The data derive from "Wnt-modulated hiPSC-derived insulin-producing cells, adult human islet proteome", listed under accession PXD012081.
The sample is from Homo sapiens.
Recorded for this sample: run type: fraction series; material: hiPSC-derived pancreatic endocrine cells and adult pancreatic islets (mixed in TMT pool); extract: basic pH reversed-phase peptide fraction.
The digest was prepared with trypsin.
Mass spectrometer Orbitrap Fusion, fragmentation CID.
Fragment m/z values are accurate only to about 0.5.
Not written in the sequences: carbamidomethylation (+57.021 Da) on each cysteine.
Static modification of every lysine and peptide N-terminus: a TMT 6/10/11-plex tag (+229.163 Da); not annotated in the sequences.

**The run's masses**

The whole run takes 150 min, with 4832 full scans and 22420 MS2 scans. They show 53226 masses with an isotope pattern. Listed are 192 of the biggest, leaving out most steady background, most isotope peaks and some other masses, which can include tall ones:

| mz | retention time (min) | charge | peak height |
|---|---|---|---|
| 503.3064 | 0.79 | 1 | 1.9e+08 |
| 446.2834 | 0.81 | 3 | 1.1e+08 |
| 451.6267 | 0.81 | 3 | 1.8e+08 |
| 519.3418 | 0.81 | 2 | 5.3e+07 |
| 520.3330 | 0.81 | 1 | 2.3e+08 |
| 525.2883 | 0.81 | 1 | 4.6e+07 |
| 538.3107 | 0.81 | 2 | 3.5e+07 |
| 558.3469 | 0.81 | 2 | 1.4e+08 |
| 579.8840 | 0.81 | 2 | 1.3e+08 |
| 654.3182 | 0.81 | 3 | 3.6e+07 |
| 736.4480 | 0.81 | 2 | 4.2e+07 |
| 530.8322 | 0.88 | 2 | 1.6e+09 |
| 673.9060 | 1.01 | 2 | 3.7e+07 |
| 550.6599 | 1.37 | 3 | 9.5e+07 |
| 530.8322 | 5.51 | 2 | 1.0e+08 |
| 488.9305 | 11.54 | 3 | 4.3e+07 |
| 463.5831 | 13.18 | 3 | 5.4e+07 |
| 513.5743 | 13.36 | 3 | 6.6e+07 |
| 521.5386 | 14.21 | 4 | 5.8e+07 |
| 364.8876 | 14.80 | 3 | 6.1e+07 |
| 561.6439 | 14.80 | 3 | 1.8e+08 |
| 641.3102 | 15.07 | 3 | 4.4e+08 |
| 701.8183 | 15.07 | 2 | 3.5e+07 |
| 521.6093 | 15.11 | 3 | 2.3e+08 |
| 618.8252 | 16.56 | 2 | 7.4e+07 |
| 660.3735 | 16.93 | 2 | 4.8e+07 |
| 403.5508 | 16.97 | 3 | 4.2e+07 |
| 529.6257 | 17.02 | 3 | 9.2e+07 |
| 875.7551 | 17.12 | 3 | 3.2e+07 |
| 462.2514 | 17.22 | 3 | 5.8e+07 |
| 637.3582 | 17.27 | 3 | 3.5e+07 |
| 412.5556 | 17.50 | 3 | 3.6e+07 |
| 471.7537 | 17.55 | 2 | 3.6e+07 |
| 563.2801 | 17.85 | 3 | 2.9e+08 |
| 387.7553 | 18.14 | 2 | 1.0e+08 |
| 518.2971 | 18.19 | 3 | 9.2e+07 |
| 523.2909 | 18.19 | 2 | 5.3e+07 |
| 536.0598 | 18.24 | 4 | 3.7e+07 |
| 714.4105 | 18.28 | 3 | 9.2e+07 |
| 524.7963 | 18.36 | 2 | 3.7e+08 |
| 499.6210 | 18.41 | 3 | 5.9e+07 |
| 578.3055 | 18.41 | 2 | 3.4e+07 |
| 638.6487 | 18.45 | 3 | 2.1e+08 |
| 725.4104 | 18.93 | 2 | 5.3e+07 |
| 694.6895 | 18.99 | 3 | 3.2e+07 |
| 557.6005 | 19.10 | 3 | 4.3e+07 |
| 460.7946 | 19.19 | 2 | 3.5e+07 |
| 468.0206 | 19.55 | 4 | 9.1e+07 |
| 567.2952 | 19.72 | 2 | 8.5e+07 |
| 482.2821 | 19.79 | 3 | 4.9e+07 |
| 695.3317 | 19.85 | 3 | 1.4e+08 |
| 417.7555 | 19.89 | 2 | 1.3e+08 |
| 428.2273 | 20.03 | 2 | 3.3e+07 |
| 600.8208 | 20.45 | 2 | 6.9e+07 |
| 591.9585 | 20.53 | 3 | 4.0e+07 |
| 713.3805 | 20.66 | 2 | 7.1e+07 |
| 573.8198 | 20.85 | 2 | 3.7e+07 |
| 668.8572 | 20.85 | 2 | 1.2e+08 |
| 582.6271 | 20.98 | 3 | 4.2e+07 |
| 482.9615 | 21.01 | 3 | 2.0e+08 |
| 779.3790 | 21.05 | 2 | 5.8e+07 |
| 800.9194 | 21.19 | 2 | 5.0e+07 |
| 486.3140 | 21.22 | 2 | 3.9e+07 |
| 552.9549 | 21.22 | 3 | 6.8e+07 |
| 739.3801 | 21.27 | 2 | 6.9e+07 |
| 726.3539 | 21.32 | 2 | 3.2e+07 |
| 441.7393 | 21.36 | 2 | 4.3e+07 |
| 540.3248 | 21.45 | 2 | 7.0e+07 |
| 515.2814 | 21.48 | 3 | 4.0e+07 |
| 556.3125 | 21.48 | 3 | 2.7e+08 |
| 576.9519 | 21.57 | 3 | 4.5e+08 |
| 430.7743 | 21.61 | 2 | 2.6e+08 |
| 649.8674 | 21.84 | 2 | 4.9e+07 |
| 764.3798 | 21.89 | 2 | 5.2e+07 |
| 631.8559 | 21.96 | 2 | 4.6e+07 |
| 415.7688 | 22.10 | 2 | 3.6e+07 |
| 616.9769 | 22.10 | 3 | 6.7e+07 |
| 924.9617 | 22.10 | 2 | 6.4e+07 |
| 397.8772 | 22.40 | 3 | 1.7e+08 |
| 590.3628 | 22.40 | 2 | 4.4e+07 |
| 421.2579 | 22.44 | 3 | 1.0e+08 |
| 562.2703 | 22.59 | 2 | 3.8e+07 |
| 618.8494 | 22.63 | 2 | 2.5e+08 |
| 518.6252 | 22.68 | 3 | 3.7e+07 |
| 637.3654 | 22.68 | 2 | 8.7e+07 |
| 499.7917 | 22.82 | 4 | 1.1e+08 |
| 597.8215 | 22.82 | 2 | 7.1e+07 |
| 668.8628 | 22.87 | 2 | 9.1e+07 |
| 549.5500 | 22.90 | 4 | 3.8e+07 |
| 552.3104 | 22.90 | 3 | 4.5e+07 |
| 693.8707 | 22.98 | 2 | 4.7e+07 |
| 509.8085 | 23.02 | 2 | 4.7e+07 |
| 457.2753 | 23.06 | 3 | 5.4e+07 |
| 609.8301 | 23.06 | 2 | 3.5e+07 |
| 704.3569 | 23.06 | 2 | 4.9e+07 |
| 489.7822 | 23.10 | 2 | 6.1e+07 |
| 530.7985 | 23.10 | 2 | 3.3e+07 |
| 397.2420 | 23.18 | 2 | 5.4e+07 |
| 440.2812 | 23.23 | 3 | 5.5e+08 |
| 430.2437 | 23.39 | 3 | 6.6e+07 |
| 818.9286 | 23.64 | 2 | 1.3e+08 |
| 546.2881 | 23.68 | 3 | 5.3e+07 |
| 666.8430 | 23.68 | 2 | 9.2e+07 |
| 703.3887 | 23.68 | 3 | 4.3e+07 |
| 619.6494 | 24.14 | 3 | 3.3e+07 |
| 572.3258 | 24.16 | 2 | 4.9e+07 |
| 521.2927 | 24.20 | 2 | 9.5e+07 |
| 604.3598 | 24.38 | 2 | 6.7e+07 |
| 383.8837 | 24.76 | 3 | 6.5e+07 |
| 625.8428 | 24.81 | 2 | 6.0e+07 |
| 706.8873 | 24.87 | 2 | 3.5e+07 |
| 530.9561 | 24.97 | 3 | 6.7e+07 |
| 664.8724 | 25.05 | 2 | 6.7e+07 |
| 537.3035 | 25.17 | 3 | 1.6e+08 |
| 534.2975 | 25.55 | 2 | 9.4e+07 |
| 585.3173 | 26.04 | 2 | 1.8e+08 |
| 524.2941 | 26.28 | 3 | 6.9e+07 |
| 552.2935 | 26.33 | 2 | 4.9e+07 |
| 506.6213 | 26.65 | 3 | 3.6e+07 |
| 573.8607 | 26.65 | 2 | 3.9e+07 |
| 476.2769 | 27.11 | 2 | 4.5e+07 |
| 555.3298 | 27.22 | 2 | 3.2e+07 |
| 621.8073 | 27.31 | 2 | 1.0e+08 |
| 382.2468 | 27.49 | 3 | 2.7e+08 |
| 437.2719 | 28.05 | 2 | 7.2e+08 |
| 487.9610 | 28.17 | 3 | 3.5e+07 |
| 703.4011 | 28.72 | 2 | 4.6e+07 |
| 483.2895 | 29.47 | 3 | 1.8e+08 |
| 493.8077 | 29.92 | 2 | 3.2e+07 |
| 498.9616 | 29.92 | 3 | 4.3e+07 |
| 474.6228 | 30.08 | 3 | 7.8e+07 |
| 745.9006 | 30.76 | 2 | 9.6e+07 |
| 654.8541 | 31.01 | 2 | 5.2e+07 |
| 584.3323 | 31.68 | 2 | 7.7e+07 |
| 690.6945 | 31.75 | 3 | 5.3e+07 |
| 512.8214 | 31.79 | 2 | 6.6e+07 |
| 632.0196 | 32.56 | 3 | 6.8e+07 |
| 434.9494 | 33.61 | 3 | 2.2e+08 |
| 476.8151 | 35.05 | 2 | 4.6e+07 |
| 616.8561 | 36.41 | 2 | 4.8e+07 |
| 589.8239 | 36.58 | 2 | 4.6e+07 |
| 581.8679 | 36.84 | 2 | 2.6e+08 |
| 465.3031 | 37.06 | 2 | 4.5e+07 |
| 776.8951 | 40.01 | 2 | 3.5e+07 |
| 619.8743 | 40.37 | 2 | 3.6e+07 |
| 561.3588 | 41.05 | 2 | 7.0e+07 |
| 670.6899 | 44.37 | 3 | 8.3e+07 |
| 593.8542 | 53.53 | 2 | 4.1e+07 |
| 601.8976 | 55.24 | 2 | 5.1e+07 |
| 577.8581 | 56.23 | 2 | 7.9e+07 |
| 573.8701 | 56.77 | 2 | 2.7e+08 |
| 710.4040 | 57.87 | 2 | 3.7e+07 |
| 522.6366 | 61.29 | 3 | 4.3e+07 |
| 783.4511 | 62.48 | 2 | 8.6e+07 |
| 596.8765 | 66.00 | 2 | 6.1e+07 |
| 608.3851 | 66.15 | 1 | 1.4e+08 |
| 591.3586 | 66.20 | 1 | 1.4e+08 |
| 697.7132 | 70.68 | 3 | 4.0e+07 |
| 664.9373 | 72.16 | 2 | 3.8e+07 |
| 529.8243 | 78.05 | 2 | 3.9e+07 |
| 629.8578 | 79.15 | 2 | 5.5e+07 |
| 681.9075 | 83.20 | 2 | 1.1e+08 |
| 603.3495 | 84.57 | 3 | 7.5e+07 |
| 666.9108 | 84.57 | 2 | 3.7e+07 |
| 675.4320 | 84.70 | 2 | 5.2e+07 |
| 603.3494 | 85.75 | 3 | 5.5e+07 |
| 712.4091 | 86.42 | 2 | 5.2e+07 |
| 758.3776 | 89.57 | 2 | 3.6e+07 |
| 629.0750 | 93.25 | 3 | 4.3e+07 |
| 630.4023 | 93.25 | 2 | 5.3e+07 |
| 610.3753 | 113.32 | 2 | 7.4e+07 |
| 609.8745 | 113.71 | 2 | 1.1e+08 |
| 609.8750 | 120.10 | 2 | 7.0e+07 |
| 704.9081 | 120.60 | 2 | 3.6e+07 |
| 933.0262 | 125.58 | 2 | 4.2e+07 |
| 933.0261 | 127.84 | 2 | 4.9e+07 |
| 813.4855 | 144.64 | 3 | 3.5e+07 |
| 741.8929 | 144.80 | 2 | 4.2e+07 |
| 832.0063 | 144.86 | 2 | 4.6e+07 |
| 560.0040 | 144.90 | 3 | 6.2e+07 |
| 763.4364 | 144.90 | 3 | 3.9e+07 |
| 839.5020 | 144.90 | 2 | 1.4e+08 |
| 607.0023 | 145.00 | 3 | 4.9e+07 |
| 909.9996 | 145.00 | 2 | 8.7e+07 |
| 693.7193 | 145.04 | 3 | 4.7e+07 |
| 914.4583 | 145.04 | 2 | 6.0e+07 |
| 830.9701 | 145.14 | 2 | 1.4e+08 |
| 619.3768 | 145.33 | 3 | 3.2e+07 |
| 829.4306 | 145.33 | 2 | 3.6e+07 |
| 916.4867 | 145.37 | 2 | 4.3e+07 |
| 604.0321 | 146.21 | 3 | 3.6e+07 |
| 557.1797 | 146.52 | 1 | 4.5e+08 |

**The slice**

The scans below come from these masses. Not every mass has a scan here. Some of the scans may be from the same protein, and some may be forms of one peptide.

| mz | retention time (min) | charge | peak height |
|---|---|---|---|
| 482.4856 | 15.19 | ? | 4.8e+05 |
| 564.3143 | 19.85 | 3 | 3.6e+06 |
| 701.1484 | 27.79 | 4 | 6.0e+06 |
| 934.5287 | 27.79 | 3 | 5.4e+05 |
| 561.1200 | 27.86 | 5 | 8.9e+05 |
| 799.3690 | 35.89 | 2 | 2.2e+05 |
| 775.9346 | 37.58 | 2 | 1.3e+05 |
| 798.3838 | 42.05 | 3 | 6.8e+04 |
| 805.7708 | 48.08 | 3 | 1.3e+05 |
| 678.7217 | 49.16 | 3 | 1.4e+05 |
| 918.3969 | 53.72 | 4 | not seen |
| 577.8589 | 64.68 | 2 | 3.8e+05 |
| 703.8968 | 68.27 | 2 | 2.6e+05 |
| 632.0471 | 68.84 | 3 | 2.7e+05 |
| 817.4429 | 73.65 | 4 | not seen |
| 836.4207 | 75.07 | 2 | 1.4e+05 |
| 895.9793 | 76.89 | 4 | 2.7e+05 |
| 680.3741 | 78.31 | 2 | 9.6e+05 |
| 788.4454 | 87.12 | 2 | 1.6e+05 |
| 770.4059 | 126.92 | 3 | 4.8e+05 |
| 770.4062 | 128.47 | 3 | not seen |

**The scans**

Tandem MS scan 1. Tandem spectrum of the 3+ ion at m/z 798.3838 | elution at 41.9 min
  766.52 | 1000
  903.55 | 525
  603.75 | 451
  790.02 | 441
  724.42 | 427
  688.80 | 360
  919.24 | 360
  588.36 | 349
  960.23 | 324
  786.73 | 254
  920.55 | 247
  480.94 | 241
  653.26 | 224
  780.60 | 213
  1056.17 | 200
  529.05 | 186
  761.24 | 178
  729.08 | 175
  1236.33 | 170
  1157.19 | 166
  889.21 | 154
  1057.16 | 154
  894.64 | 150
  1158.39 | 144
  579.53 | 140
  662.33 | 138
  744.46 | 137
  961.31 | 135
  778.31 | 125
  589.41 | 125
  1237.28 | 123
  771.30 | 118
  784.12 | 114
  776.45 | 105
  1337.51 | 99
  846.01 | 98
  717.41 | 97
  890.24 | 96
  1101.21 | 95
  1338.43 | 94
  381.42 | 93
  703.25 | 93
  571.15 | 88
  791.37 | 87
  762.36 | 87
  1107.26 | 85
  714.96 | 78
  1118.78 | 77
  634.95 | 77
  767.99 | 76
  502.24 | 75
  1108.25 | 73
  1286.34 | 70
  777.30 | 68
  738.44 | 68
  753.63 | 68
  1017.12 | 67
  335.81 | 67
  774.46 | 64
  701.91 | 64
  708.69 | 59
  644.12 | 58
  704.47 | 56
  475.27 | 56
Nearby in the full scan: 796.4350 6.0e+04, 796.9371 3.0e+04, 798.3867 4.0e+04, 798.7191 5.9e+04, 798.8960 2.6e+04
Rank 1: SGQCVQAFETHESDINSVR, probability 0.99
Protein: Guanine nucleotide-binding protein subunit beta-5 (GNB5, O14775)
Fragment assignments: y4 at 475.27, y5 at 588.36, y6 at 703.25, y7 at 790.02, y8 at 919.24, y9 at 1056.17, y9++ at 529.05, y10 at 1157.19, y10++ at 579.53, y11 at 1286.34, y12++ at 717.41, b5 at 761.24, b6 at 889.21, b7 at 960.23, b8 at 1107.26, b9 at 1236.33, b10 at 1337.51, b13++ at 846.01, b14++ at 903.55, b16++ at 1017.12, y5-NH3 at 571.15, y5 isotope at 589.41, b5 isotope at 762.36, b6 isotope at 890.24, b7 isotope at 961.31, y9 isotope at 1057.16, b8 isotope at 1108.25, y10 isotope at 1158.39, b9 isotope at 1237.28, b10 isotope at 1338.43

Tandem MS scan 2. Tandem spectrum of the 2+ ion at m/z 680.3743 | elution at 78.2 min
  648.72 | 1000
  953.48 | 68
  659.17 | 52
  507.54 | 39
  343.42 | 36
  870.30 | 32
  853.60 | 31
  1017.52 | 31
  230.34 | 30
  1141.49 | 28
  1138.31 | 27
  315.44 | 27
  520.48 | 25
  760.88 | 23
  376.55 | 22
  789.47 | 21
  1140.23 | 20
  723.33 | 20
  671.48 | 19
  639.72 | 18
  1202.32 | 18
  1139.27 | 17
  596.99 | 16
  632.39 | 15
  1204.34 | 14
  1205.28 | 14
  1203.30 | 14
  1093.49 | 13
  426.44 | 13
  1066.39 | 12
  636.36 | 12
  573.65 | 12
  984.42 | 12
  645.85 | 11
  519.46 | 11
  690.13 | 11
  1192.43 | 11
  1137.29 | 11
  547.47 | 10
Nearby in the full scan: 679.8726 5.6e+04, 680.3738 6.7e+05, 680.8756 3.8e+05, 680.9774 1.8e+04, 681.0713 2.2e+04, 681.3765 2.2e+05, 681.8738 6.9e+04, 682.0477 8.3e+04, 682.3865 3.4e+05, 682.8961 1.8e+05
Rank 1: IM[Oxidation]FSEMK, probability 0.90
Protein: DNA ligase 3 (LIG3, P49916)
Fragment assignments: y1 at 376.55, y2 at 507.54, y6 at 1017.52, b1 at 343.42, a1 at 315.44

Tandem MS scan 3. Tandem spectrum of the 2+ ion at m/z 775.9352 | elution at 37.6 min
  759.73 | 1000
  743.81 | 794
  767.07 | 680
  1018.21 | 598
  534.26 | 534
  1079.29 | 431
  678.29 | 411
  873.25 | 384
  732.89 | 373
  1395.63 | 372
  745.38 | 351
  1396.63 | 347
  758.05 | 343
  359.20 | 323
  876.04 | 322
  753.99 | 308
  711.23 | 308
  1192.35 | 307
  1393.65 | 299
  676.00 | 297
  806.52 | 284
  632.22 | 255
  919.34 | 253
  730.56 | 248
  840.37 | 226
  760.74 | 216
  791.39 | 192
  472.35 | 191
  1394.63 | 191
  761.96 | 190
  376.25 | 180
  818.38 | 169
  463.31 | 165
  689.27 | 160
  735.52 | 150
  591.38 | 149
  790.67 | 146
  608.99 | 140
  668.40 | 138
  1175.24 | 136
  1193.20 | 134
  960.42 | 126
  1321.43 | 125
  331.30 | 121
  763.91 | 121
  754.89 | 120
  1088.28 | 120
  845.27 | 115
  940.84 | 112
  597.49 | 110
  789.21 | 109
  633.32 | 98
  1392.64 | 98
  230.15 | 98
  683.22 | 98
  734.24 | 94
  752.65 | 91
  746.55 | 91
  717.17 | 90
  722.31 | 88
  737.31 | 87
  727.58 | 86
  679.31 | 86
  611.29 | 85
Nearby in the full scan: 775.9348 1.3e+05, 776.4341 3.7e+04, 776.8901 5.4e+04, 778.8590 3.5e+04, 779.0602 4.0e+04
Rank 1: EICLQSQSK, probability 0.99
Protein: Anillin (ANLN, Q9NQW6)
Fragment assignments: y1 at 376.25, y2 at 463.31, y3 at 591.38, y4 at 678.29, y5 at 806.52, y6 at 919.34, y7 at 1079.29, y8 at 1192.35, b1 at 359.20, b2 at 472.35, b3 at 632.22, b4 at 745.38, b5 at 873.25, b6 at 960.42, b7 at 1088.28, p-H2O++ at 767.07, b3 isotope at 633.32, y4 isotope at 679.31, b4 isotope at 746.55, y8 isotope at 1193.20

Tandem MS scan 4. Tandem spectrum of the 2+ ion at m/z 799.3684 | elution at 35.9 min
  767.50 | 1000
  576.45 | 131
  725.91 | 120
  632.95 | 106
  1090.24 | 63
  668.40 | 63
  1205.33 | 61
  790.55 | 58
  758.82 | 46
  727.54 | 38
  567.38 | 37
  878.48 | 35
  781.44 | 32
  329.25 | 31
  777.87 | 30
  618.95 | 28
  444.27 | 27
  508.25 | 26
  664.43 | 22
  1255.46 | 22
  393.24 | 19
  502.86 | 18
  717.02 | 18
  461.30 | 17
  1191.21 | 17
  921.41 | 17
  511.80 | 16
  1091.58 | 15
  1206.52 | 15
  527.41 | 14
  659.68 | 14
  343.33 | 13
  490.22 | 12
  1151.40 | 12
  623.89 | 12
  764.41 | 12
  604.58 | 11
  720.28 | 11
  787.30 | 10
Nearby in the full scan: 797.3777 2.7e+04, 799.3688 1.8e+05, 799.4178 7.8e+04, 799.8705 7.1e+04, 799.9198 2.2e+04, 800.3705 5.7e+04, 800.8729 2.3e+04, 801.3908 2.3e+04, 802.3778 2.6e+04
Rank 1: IFNCNPDDM[Oxidation]AR, probability 0.99
Protein: DNA ligase 3 (LIG3, P49916)
Fragment assignments: y3 at 393.24, y4 at 508.25, y10 at 1255.46, b4 at 764.41, b5 at 878.48, a3 at 576.45, p-H2O++ at 790.55

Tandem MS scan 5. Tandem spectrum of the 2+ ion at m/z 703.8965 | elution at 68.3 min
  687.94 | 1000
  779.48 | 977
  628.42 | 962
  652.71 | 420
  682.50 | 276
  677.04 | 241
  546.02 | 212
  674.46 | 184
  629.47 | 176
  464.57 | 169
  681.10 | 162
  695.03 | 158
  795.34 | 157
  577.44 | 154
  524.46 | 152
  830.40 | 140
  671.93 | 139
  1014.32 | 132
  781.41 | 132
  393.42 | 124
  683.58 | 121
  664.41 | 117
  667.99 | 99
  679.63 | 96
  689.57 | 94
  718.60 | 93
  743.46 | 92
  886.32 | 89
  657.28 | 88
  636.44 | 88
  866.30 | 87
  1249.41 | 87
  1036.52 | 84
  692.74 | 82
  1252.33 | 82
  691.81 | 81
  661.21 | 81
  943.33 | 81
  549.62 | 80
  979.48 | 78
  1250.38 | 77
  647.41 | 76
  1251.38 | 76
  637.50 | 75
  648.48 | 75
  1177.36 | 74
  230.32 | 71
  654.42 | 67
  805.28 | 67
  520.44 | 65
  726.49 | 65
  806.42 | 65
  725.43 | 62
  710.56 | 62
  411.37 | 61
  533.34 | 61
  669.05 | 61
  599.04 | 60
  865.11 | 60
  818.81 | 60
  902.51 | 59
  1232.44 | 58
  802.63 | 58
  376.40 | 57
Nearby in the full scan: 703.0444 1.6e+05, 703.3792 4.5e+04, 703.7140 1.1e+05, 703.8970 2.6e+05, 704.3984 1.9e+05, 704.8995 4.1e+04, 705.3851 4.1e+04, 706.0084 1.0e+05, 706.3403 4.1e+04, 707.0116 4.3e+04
Rank 1: YALSN[Deamidated]SIGPVR, probability 0.99
Protein: Nidogen-1 (NID1, P14543)
Fragment assignments: y6 at 628.42, y7 at 743.46, y8 at 830.40, y9 at 943.33, b1 at 393.42, b3 at 577.44, b4 at 664.41, b5 at 779.48, b6 at 866.30, b7 at 979.48, b8 at 1036.52, y4-NH3 at 411.37, y5-NH3 at 524.46, y7-H2O at 725.43, y7-NH3 at 726.49, b4-NH3 at 647.41, a4 at 636.44, p-H2O++ at 695.03, y6 isotope at 629.47

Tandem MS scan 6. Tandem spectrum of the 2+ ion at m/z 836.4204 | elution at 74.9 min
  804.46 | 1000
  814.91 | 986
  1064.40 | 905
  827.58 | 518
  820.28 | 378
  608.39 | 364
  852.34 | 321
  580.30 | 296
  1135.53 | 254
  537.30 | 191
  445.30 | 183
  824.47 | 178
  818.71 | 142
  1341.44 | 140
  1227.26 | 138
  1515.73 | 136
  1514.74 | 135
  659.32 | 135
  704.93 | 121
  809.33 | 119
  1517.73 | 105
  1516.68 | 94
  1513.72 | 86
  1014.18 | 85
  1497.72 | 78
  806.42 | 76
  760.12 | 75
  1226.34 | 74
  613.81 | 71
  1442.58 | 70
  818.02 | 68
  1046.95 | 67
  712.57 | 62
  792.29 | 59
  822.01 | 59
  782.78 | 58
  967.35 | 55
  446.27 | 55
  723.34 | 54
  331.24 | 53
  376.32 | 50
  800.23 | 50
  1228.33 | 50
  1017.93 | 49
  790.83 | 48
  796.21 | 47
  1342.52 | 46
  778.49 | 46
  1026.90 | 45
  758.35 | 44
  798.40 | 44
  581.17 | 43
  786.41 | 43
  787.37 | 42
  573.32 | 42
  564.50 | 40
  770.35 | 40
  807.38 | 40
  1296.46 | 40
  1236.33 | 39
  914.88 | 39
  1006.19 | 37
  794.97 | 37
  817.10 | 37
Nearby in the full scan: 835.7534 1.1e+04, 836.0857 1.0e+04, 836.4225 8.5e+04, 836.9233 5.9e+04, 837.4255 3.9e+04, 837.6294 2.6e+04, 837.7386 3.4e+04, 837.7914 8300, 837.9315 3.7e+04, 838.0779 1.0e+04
Rank 1: TNYPFPGETFNR, probability 0.99
Protein: Glycogen debranching enzyme (AGL, P35573)
Fragment assignments: y4 at 537.30, y6 at 723.34, y7 at 820.28, y8 at 967.35, y9 at 1064.40, y10 at 1227.26, y11 at 1341.44, b1 at 331.24, b2 at 445.30, b3 at 608.39, b5 at 852.34, b8 at 1135.53, b9 at 1236.33, b11 at 1497.72, a3 at 580.30, a5 at 824.47, p-H2O++ at 827.58, b2 isotope at 446.27, y10 isotope at 1228.33, y11 isotope at 1342.52

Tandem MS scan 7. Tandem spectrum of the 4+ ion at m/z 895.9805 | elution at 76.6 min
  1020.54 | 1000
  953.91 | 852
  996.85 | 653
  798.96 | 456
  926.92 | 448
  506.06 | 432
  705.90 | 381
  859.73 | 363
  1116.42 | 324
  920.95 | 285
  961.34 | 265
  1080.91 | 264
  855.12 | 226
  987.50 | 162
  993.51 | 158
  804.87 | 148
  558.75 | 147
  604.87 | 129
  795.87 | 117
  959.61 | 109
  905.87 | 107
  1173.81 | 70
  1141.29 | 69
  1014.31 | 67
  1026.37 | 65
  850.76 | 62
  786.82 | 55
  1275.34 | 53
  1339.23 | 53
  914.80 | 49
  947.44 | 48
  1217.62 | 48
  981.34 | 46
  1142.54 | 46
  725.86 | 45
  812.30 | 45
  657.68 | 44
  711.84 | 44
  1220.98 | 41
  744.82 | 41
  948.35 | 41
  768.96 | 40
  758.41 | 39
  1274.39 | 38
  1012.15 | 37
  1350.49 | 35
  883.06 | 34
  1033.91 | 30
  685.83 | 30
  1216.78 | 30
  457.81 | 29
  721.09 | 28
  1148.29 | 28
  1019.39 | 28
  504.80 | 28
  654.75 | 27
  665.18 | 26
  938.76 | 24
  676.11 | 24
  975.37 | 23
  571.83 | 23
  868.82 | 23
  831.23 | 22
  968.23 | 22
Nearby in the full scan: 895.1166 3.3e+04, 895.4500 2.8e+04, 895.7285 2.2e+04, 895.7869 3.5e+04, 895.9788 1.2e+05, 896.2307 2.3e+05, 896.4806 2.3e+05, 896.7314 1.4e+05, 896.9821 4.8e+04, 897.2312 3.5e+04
Rank 1: AQGPAASAEEPKPVEAPAAN[Deamidated]SDQTVTVKE, probability 0.60
Protein: Brain acid soluble protein 1 (BASP1, P80723), if the peptide is right
Fragment assignments: y3 at 604.87, y4 at 705.90, y5 at 804.87, y6 at 905.87, y7 at 1033.91, y14++ at 831.23, b5 at 654.75, b6 at 725.86, b15++ at 961.34, b16++ at 996.85, b18++ at 1080.91, b19++ at 1116.42, b21++ at 1217.62, y13++ or b7-NH3 at 795.87

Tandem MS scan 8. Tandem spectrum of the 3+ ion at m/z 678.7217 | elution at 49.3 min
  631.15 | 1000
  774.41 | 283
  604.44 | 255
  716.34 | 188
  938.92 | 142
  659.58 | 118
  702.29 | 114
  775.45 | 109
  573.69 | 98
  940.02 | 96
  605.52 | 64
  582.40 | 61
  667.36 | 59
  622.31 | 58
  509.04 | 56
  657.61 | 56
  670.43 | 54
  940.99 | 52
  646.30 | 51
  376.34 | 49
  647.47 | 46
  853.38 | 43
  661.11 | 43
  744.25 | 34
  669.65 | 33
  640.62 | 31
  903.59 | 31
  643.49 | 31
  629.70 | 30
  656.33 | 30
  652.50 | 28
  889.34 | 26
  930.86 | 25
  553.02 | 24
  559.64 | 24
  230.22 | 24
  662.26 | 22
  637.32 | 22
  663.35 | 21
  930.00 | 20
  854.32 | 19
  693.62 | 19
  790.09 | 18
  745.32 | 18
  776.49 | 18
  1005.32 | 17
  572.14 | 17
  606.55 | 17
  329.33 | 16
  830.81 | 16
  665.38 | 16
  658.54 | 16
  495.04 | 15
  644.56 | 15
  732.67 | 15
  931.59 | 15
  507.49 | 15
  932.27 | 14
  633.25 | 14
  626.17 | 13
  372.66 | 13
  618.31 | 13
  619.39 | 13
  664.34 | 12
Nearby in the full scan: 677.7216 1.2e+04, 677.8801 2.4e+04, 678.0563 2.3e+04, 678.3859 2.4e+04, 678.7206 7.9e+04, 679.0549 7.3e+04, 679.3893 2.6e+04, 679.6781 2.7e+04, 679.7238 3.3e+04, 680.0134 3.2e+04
Rank 1: VNSKEEN[Deamidated]GIPMK, probability 0.98
Protein: Inorganic pyrophosphatase 2, mitochondrial (PPA2, Q9H2U2)
Fragment assignments: y1 at 376.34, y3 at 604.44, y5 at 774.41, b5++ at 509.04, b6++ at 573.69, b7++ at 631.15, b8++ at 659.58, b9++ at 716.34, y3 isotope at 605.52, y5 isotope at 775.45

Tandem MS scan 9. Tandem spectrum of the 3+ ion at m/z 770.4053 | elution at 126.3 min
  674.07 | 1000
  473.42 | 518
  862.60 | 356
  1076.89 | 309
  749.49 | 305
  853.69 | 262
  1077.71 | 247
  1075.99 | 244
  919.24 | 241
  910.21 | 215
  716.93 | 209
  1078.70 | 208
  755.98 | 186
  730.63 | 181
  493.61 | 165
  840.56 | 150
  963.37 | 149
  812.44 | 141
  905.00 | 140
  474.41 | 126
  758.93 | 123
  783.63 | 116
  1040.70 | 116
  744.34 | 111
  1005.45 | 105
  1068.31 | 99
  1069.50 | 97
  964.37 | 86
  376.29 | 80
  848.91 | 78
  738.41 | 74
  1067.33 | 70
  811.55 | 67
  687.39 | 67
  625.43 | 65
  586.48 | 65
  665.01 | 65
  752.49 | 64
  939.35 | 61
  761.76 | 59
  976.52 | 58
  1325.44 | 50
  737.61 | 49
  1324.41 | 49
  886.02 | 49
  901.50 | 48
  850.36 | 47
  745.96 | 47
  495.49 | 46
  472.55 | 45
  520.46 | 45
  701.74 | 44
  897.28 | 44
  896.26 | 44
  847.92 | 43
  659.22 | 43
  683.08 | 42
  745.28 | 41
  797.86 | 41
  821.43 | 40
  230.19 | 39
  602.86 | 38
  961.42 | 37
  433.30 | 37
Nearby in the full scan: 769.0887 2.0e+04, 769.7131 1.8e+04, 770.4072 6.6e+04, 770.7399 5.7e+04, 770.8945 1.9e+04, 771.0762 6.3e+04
Rank 1: unassigned

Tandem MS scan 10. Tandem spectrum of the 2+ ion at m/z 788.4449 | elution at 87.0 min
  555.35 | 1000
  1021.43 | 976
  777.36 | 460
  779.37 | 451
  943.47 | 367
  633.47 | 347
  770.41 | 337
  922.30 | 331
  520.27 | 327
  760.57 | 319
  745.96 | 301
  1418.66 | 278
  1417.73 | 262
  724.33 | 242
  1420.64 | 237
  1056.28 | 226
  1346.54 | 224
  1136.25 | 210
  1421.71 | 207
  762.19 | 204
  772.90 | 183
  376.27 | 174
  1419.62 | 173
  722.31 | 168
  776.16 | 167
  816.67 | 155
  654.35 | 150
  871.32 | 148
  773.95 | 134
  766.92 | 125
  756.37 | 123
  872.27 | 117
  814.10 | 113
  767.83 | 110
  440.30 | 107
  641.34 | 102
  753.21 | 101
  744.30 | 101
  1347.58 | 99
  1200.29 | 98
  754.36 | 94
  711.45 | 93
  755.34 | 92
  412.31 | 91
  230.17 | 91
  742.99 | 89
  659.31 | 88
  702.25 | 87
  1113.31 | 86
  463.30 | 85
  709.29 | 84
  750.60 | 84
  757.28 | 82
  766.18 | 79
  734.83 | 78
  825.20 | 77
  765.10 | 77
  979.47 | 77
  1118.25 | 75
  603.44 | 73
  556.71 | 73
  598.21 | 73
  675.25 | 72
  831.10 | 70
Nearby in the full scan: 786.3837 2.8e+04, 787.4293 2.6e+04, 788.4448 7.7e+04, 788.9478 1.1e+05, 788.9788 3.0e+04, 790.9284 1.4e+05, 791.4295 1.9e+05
Rank 1: PIDVCEIGSK, probability 0.99
Protein: Inorganic pyrophosphatase 2, mitochondrial (PPA2, Q9H2U2) (or a close relative)
Fragment assignments: y1 at 376.27, y2 at 463.30, y3 at 520.27, y4 at 633.47, y5 at 762.19, y6 at 922.30, y7 at 1021.43, y8 at 1136.25, b2 at 440.30, b3 at 555.35, b4 at 654.35, b6 at 943.47, b7 at 1056.28, b8 at 1113.31, y5-H2O at 744.30, y8-H2O at 1118.25, a2 at 412.31, p-H2O++ at 779.37

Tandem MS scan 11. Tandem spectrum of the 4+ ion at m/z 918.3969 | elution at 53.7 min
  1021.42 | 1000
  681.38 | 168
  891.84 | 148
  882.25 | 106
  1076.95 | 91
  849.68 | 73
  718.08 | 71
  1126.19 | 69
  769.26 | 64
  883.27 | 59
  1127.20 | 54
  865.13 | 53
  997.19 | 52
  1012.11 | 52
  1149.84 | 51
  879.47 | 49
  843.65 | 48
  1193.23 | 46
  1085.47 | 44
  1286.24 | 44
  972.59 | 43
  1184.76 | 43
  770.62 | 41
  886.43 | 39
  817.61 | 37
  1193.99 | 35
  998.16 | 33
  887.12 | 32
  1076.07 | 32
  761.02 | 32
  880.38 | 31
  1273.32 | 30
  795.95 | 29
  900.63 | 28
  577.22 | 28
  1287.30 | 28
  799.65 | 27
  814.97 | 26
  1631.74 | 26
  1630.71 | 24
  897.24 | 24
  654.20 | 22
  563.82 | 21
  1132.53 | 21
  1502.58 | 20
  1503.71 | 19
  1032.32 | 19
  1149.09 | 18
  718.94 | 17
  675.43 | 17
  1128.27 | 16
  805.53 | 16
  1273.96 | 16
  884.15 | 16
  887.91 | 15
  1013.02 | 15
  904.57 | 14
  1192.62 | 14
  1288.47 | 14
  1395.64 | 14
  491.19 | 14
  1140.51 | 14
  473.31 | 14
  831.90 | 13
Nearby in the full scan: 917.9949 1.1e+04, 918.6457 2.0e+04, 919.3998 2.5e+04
Rank 1: TCYDIDECSEQPSVCGSHTICNNHPGTFR, probability 0.99
Protein: Nidogen-1 (NID1, P14543)
Fragment assignments: y5 at 577.22, y13++ at 770.62, y15++ at 879.47, y18++ at 1021.42, y18+++ at 681.38, y23+++ at 891.84, b3 at 654.20, b4 at 769.26, b5 at 882.25, b6 at 997.19, b7 at 1126.19, b8 at 1286.24, b10 at 1502.58, b5 isotope at 883.27, b6 isotope at 998.16, b7 isotope at 1127.20, b8 isotope at 1287.30, b10 isotope at 1503.71

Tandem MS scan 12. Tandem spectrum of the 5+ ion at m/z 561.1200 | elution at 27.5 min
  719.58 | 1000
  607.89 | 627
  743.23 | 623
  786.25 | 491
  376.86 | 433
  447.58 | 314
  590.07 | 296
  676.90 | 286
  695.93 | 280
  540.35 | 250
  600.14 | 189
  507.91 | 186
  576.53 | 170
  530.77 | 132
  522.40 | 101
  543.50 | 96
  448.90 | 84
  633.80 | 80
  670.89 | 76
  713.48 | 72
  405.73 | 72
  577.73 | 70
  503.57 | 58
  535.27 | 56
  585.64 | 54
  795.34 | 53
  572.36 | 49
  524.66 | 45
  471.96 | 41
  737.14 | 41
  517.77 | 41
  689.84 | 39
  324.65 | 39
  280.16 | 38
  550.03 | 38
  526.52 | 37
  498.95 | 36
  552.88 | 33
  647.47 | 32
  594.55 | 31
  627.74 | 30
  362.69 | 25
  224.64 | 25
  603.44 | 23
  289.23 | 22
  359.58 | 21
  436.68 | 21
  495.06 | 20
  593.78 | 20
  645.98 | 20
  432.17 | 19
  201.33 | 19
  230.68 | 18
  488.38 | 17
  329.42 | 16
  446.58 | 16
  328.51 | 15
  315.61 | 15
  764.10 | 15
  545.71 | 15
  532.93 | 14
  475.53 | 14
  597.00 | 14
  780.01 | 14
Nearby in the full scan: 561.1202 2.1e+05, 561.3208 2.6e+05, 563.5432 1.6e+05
Rank 1: EEAPKAEPEKTEGAAEAK, probability 0.85
Protein: Brain acid soluble protein 1 (BASP1, P80723)
Fragment assignments: y2 at 447.58, y3 at 576.53, y4 at 647.47, b11+++ at 633.80, b15+++ at 743.23, b16+++ or y11-H2O++ at 786.25, y3 isotope at 577.73

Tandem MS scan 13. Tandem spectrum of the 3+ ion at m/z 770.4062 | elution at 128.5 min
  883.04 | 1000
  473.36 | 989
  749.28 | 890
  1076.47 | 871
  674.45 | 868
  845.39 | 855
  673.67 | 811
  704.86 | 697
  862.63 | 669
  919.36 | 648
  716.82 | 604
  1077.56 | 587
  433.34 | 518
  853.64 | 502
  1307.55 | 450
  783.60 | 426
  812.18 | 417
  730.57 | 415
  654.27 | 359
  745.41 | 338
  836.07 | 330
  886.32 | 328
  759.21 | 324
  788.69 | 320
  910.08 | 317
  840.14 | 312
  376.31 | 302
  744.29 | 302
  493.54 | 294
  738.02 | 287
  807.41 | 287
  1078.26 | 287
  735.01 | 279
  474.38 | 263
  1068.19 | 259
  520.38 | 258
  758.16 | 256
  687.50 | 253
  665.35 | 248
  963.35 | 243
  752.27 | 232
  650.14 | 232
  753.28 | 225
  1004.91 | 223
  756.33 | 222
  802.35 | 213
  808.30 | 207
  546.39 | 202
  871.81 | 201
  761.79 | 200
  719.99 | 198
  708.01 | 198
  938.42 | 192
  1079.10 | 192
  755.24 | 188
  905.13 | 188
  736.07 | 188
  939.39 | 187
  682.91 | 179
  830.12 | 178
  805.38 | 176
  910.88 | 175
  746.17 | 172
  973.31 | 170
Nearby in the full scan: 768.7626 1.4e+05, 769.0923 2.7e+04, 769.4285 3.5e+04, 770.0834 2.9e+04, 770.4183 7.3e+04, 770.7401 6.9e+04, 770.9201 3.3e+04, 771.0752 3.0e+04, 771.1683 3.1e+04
Rank 1: no reliable match

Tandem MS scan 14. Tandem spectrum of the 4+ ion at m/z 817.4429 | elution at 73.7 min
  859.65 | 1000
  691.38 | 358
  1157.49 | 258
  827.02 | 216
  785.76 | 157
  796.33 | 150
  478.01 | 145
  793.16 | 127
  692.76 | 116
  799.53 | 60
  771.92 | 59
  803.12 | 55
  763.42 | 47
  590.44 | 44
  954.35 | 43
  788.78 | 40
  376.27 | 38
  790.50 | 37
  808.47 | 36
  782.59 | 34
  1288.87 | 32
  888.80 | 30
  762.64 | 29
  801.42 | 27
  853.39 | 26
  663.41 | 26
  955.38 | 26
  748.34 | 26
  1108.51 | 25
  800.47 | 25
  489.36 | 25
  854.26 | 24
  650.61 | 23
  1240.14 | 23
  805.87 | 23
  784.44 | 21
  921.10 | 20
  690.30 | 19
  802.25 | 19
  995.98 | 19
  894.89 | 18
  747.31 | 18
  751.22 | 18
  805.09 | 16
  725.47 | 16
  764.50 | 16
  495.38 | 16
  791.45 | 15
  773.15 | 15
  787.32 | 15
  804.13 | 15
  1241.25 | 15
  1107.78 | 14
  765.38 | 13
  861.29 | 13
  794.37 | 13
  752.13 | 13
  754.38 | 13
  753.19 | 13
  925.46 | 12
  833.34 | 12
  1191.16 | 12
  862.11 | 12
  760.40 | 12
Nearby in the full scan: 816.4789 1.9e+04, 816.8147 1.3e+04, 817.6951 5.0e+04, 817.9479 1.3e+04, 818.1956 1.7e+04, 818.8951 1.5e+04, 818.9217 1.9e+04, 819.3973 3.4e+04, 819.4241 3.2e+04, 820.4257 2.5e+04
Rank 1: QHPVPPPAQNQNQVRS[Phospho]PGAPGPLTLK, probability 0.85
Protein: Zyxin (ZYX, Q15942)
Fragment assignments: y1 at 376.27, y2 at 489.36, y3 at 590.44, y7++ at 478.01, y13++ at 801.42, y22++ at 1288.87, y22+++ at 859.65, b4 at 691.38, b19++ at 1157.49, y5-H2O at 782.59, y22-H3PO4+++ or y21+++ at 827.02

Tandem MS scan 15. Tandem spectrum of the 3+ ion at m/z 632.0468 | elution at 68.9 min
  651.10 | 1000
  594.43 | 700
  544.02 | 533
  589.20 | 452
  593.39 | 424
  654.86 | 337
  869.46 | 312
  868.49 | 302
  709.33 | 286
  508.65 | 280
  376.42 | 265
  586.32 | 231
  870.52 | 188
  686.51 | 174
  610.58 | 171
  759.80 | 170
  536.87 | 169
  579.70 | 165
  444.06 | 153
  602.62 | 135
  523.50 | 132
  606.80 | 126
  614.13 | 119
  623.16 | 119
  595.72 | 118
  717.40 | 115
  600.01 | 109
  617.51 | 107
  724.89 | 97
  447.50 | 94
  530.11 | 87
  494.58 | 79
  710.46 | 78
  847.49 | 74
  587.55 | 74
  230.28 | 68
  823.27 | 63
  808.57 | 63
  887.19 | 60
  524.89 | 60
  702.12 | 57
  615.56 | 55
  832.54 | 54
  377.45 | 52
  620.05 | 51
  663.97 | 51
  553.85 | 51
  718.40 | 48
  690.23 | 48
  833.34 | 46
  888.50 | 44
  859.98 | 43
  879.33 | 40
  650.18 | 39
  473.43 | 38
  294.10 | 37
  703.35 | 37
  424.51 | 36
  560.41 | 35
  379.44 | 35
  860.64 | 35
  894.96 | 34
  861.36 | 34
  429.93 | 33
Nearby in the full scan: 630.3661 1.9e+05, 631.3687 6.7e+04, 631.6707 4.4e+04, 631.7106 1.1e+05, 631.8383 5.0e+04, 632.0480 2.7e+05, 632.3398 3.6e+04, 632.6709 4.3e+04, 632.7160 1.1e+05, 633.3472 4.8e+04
Rank 1: GKIEEAVN[Deamidated]AFK, probability 0.99
Protein: Aspartyl/asparaginyl beta-hydroxylase (ASPH, Q12797)
Fragment assignments: y1 at 376.42, y2 at 523.50, y3 at 594.43, y4 at 709.33, y5 at 808.57, y10+++ at 536.87, b4++ at 444.06, b5++ at 508.65, b6++ at 544.02, b7++ at 593.39, b8++ at 651.10, b9++ at 686.51, y1 isotope at 377.45, y4 isotope at 710.46

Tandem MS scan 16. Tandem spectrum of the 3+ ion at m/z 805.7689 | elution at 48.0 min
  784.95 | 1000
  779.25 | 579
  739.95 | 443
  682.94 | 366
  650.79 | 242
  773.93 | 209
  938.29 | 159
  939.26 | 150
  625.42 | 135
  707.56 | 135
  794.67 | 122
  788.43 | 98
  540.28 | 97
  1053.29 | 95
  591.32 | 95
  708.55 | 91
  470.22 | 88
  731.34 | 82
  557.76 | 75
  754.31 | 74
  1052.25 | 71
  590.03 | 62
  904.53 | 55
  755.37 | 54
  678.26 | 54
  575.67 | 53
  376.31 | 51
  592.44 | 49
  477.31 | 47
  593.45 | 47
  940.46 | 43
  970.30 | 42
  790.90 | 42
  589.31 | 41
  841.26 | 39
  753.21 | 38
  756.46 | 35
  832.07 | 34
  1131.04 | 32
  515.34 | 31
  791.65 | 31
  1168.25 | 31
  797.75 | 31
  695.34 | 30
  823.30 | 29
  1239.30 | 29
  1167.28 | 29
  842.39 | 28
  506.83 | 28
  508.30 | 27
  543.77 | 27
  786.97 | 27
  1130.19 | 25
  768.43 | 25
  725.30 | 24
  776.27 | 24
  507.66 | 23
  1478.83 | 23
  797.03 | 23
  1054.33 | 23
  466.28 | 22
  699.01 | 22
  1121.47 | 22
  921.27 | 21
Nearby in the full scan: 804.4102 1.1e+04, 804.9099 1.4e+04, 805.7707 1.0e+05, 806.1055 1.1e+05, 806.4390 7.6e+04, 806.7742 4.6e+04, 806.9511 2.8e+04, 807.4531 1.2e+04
Rank 1: KLCAM[Oxidation]VADNPSYNTK, probability 0.99
Protein: DNA ligase 3 (LIG3, P49916)
Fragment assignments: y1 at 376.31, y2 at 477.31, y3 at 591.32, y4 at 754.31, y5 at 841.26, y6 at 938.29, y6++ at 470.22, b4++ at 466.28, b5++ at 540.28, b6++ at 589.31, y5-H2O at 823.30, b10-H2O++ or b10-NH3++ at 779.25, y3 isotope at 592.44

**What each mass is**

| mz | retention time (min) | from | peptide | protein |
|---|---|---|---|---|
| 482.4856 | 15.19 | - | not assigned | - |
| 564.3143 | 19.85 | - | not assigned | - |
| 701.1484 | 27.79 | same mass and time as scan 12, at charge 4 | EEAPKAEPEKTEGAAEAK | BASP1 |
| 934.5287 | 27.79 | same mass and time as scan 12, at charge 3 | EEAPKAEPEKTEGAAEAK | BASP1 |
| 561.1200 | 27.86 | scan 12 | EEAPKAEPEKTEGAAEAK | BASP1 |
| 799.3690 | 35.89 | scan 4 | IFNCNPDDM[Oxidation]AR | LIG3 |
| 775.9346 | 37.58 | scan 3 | EICLQSQSK | ANLN |
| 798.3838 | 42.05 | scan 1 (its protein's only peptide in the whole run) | SGQCVQAFETHESDINSVR | GNB5 (rests on one peptide) |
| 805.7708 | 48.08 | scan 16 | KLCAM[Oxidation]VADNPSYNTK | LIG3 |
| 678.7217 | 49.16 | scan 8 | VNSKEEN[Deamidated]GIPMK | PPA2 |
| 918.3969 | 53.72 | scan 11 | TCYDIDECSEQPSVCGSHTICNNHPGTFR | NID1 |
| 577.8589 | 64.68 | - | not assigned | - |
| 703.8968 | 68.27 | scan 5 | YALSN[Deamidated]SIGPVR | NID1 |
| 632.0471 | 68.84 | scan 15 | GKIEEAVN[Deamidated]AFK | ASPH |
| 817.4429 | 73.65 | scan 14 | QHPVPPPAQNQNQVRS[Phospho]PGAPGPLTLK | ZYX |
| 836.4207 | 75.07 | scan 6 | TNYPFPGETFNR | AGL |
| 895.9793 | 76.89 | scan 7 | AQGPAASAEEPKPVEAPAAN[Deamidated]SDQTVTVKE (uncertain) | BASP1, if the peptide is right |
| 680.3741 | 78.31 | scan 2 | IM[Oxidation]FSEMK | LIG3 |
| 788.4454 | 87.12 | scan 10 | PIDVCEIGSK | PPA2 (or a close relative) |
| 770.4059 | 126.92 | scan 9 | not assigned | - |
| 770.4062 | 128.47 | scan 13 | not assigned | - |

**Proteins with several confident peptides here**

- Scans 2, 4 and 16: 3 peptides of DNA ligase 3 (LIG3, P49916). These scans cover residues 268-282, 333-343 and 628-634 of its 1009 residues.
- Scans 5 and 11: 2 peptides of Nidogen-1 (NID1, P14543). These scans cover residues 651-661 and 707-735 of its 1247 residues.
- Scans 8 and 10: 2 peptides of Inorganic pyrophosphatase 2, mitochondrial (PPA2, Q9H2U2). These scans cover residues 70-81 and 167-176 of its 334 residues. 1 of the peptides could also come from a close relative.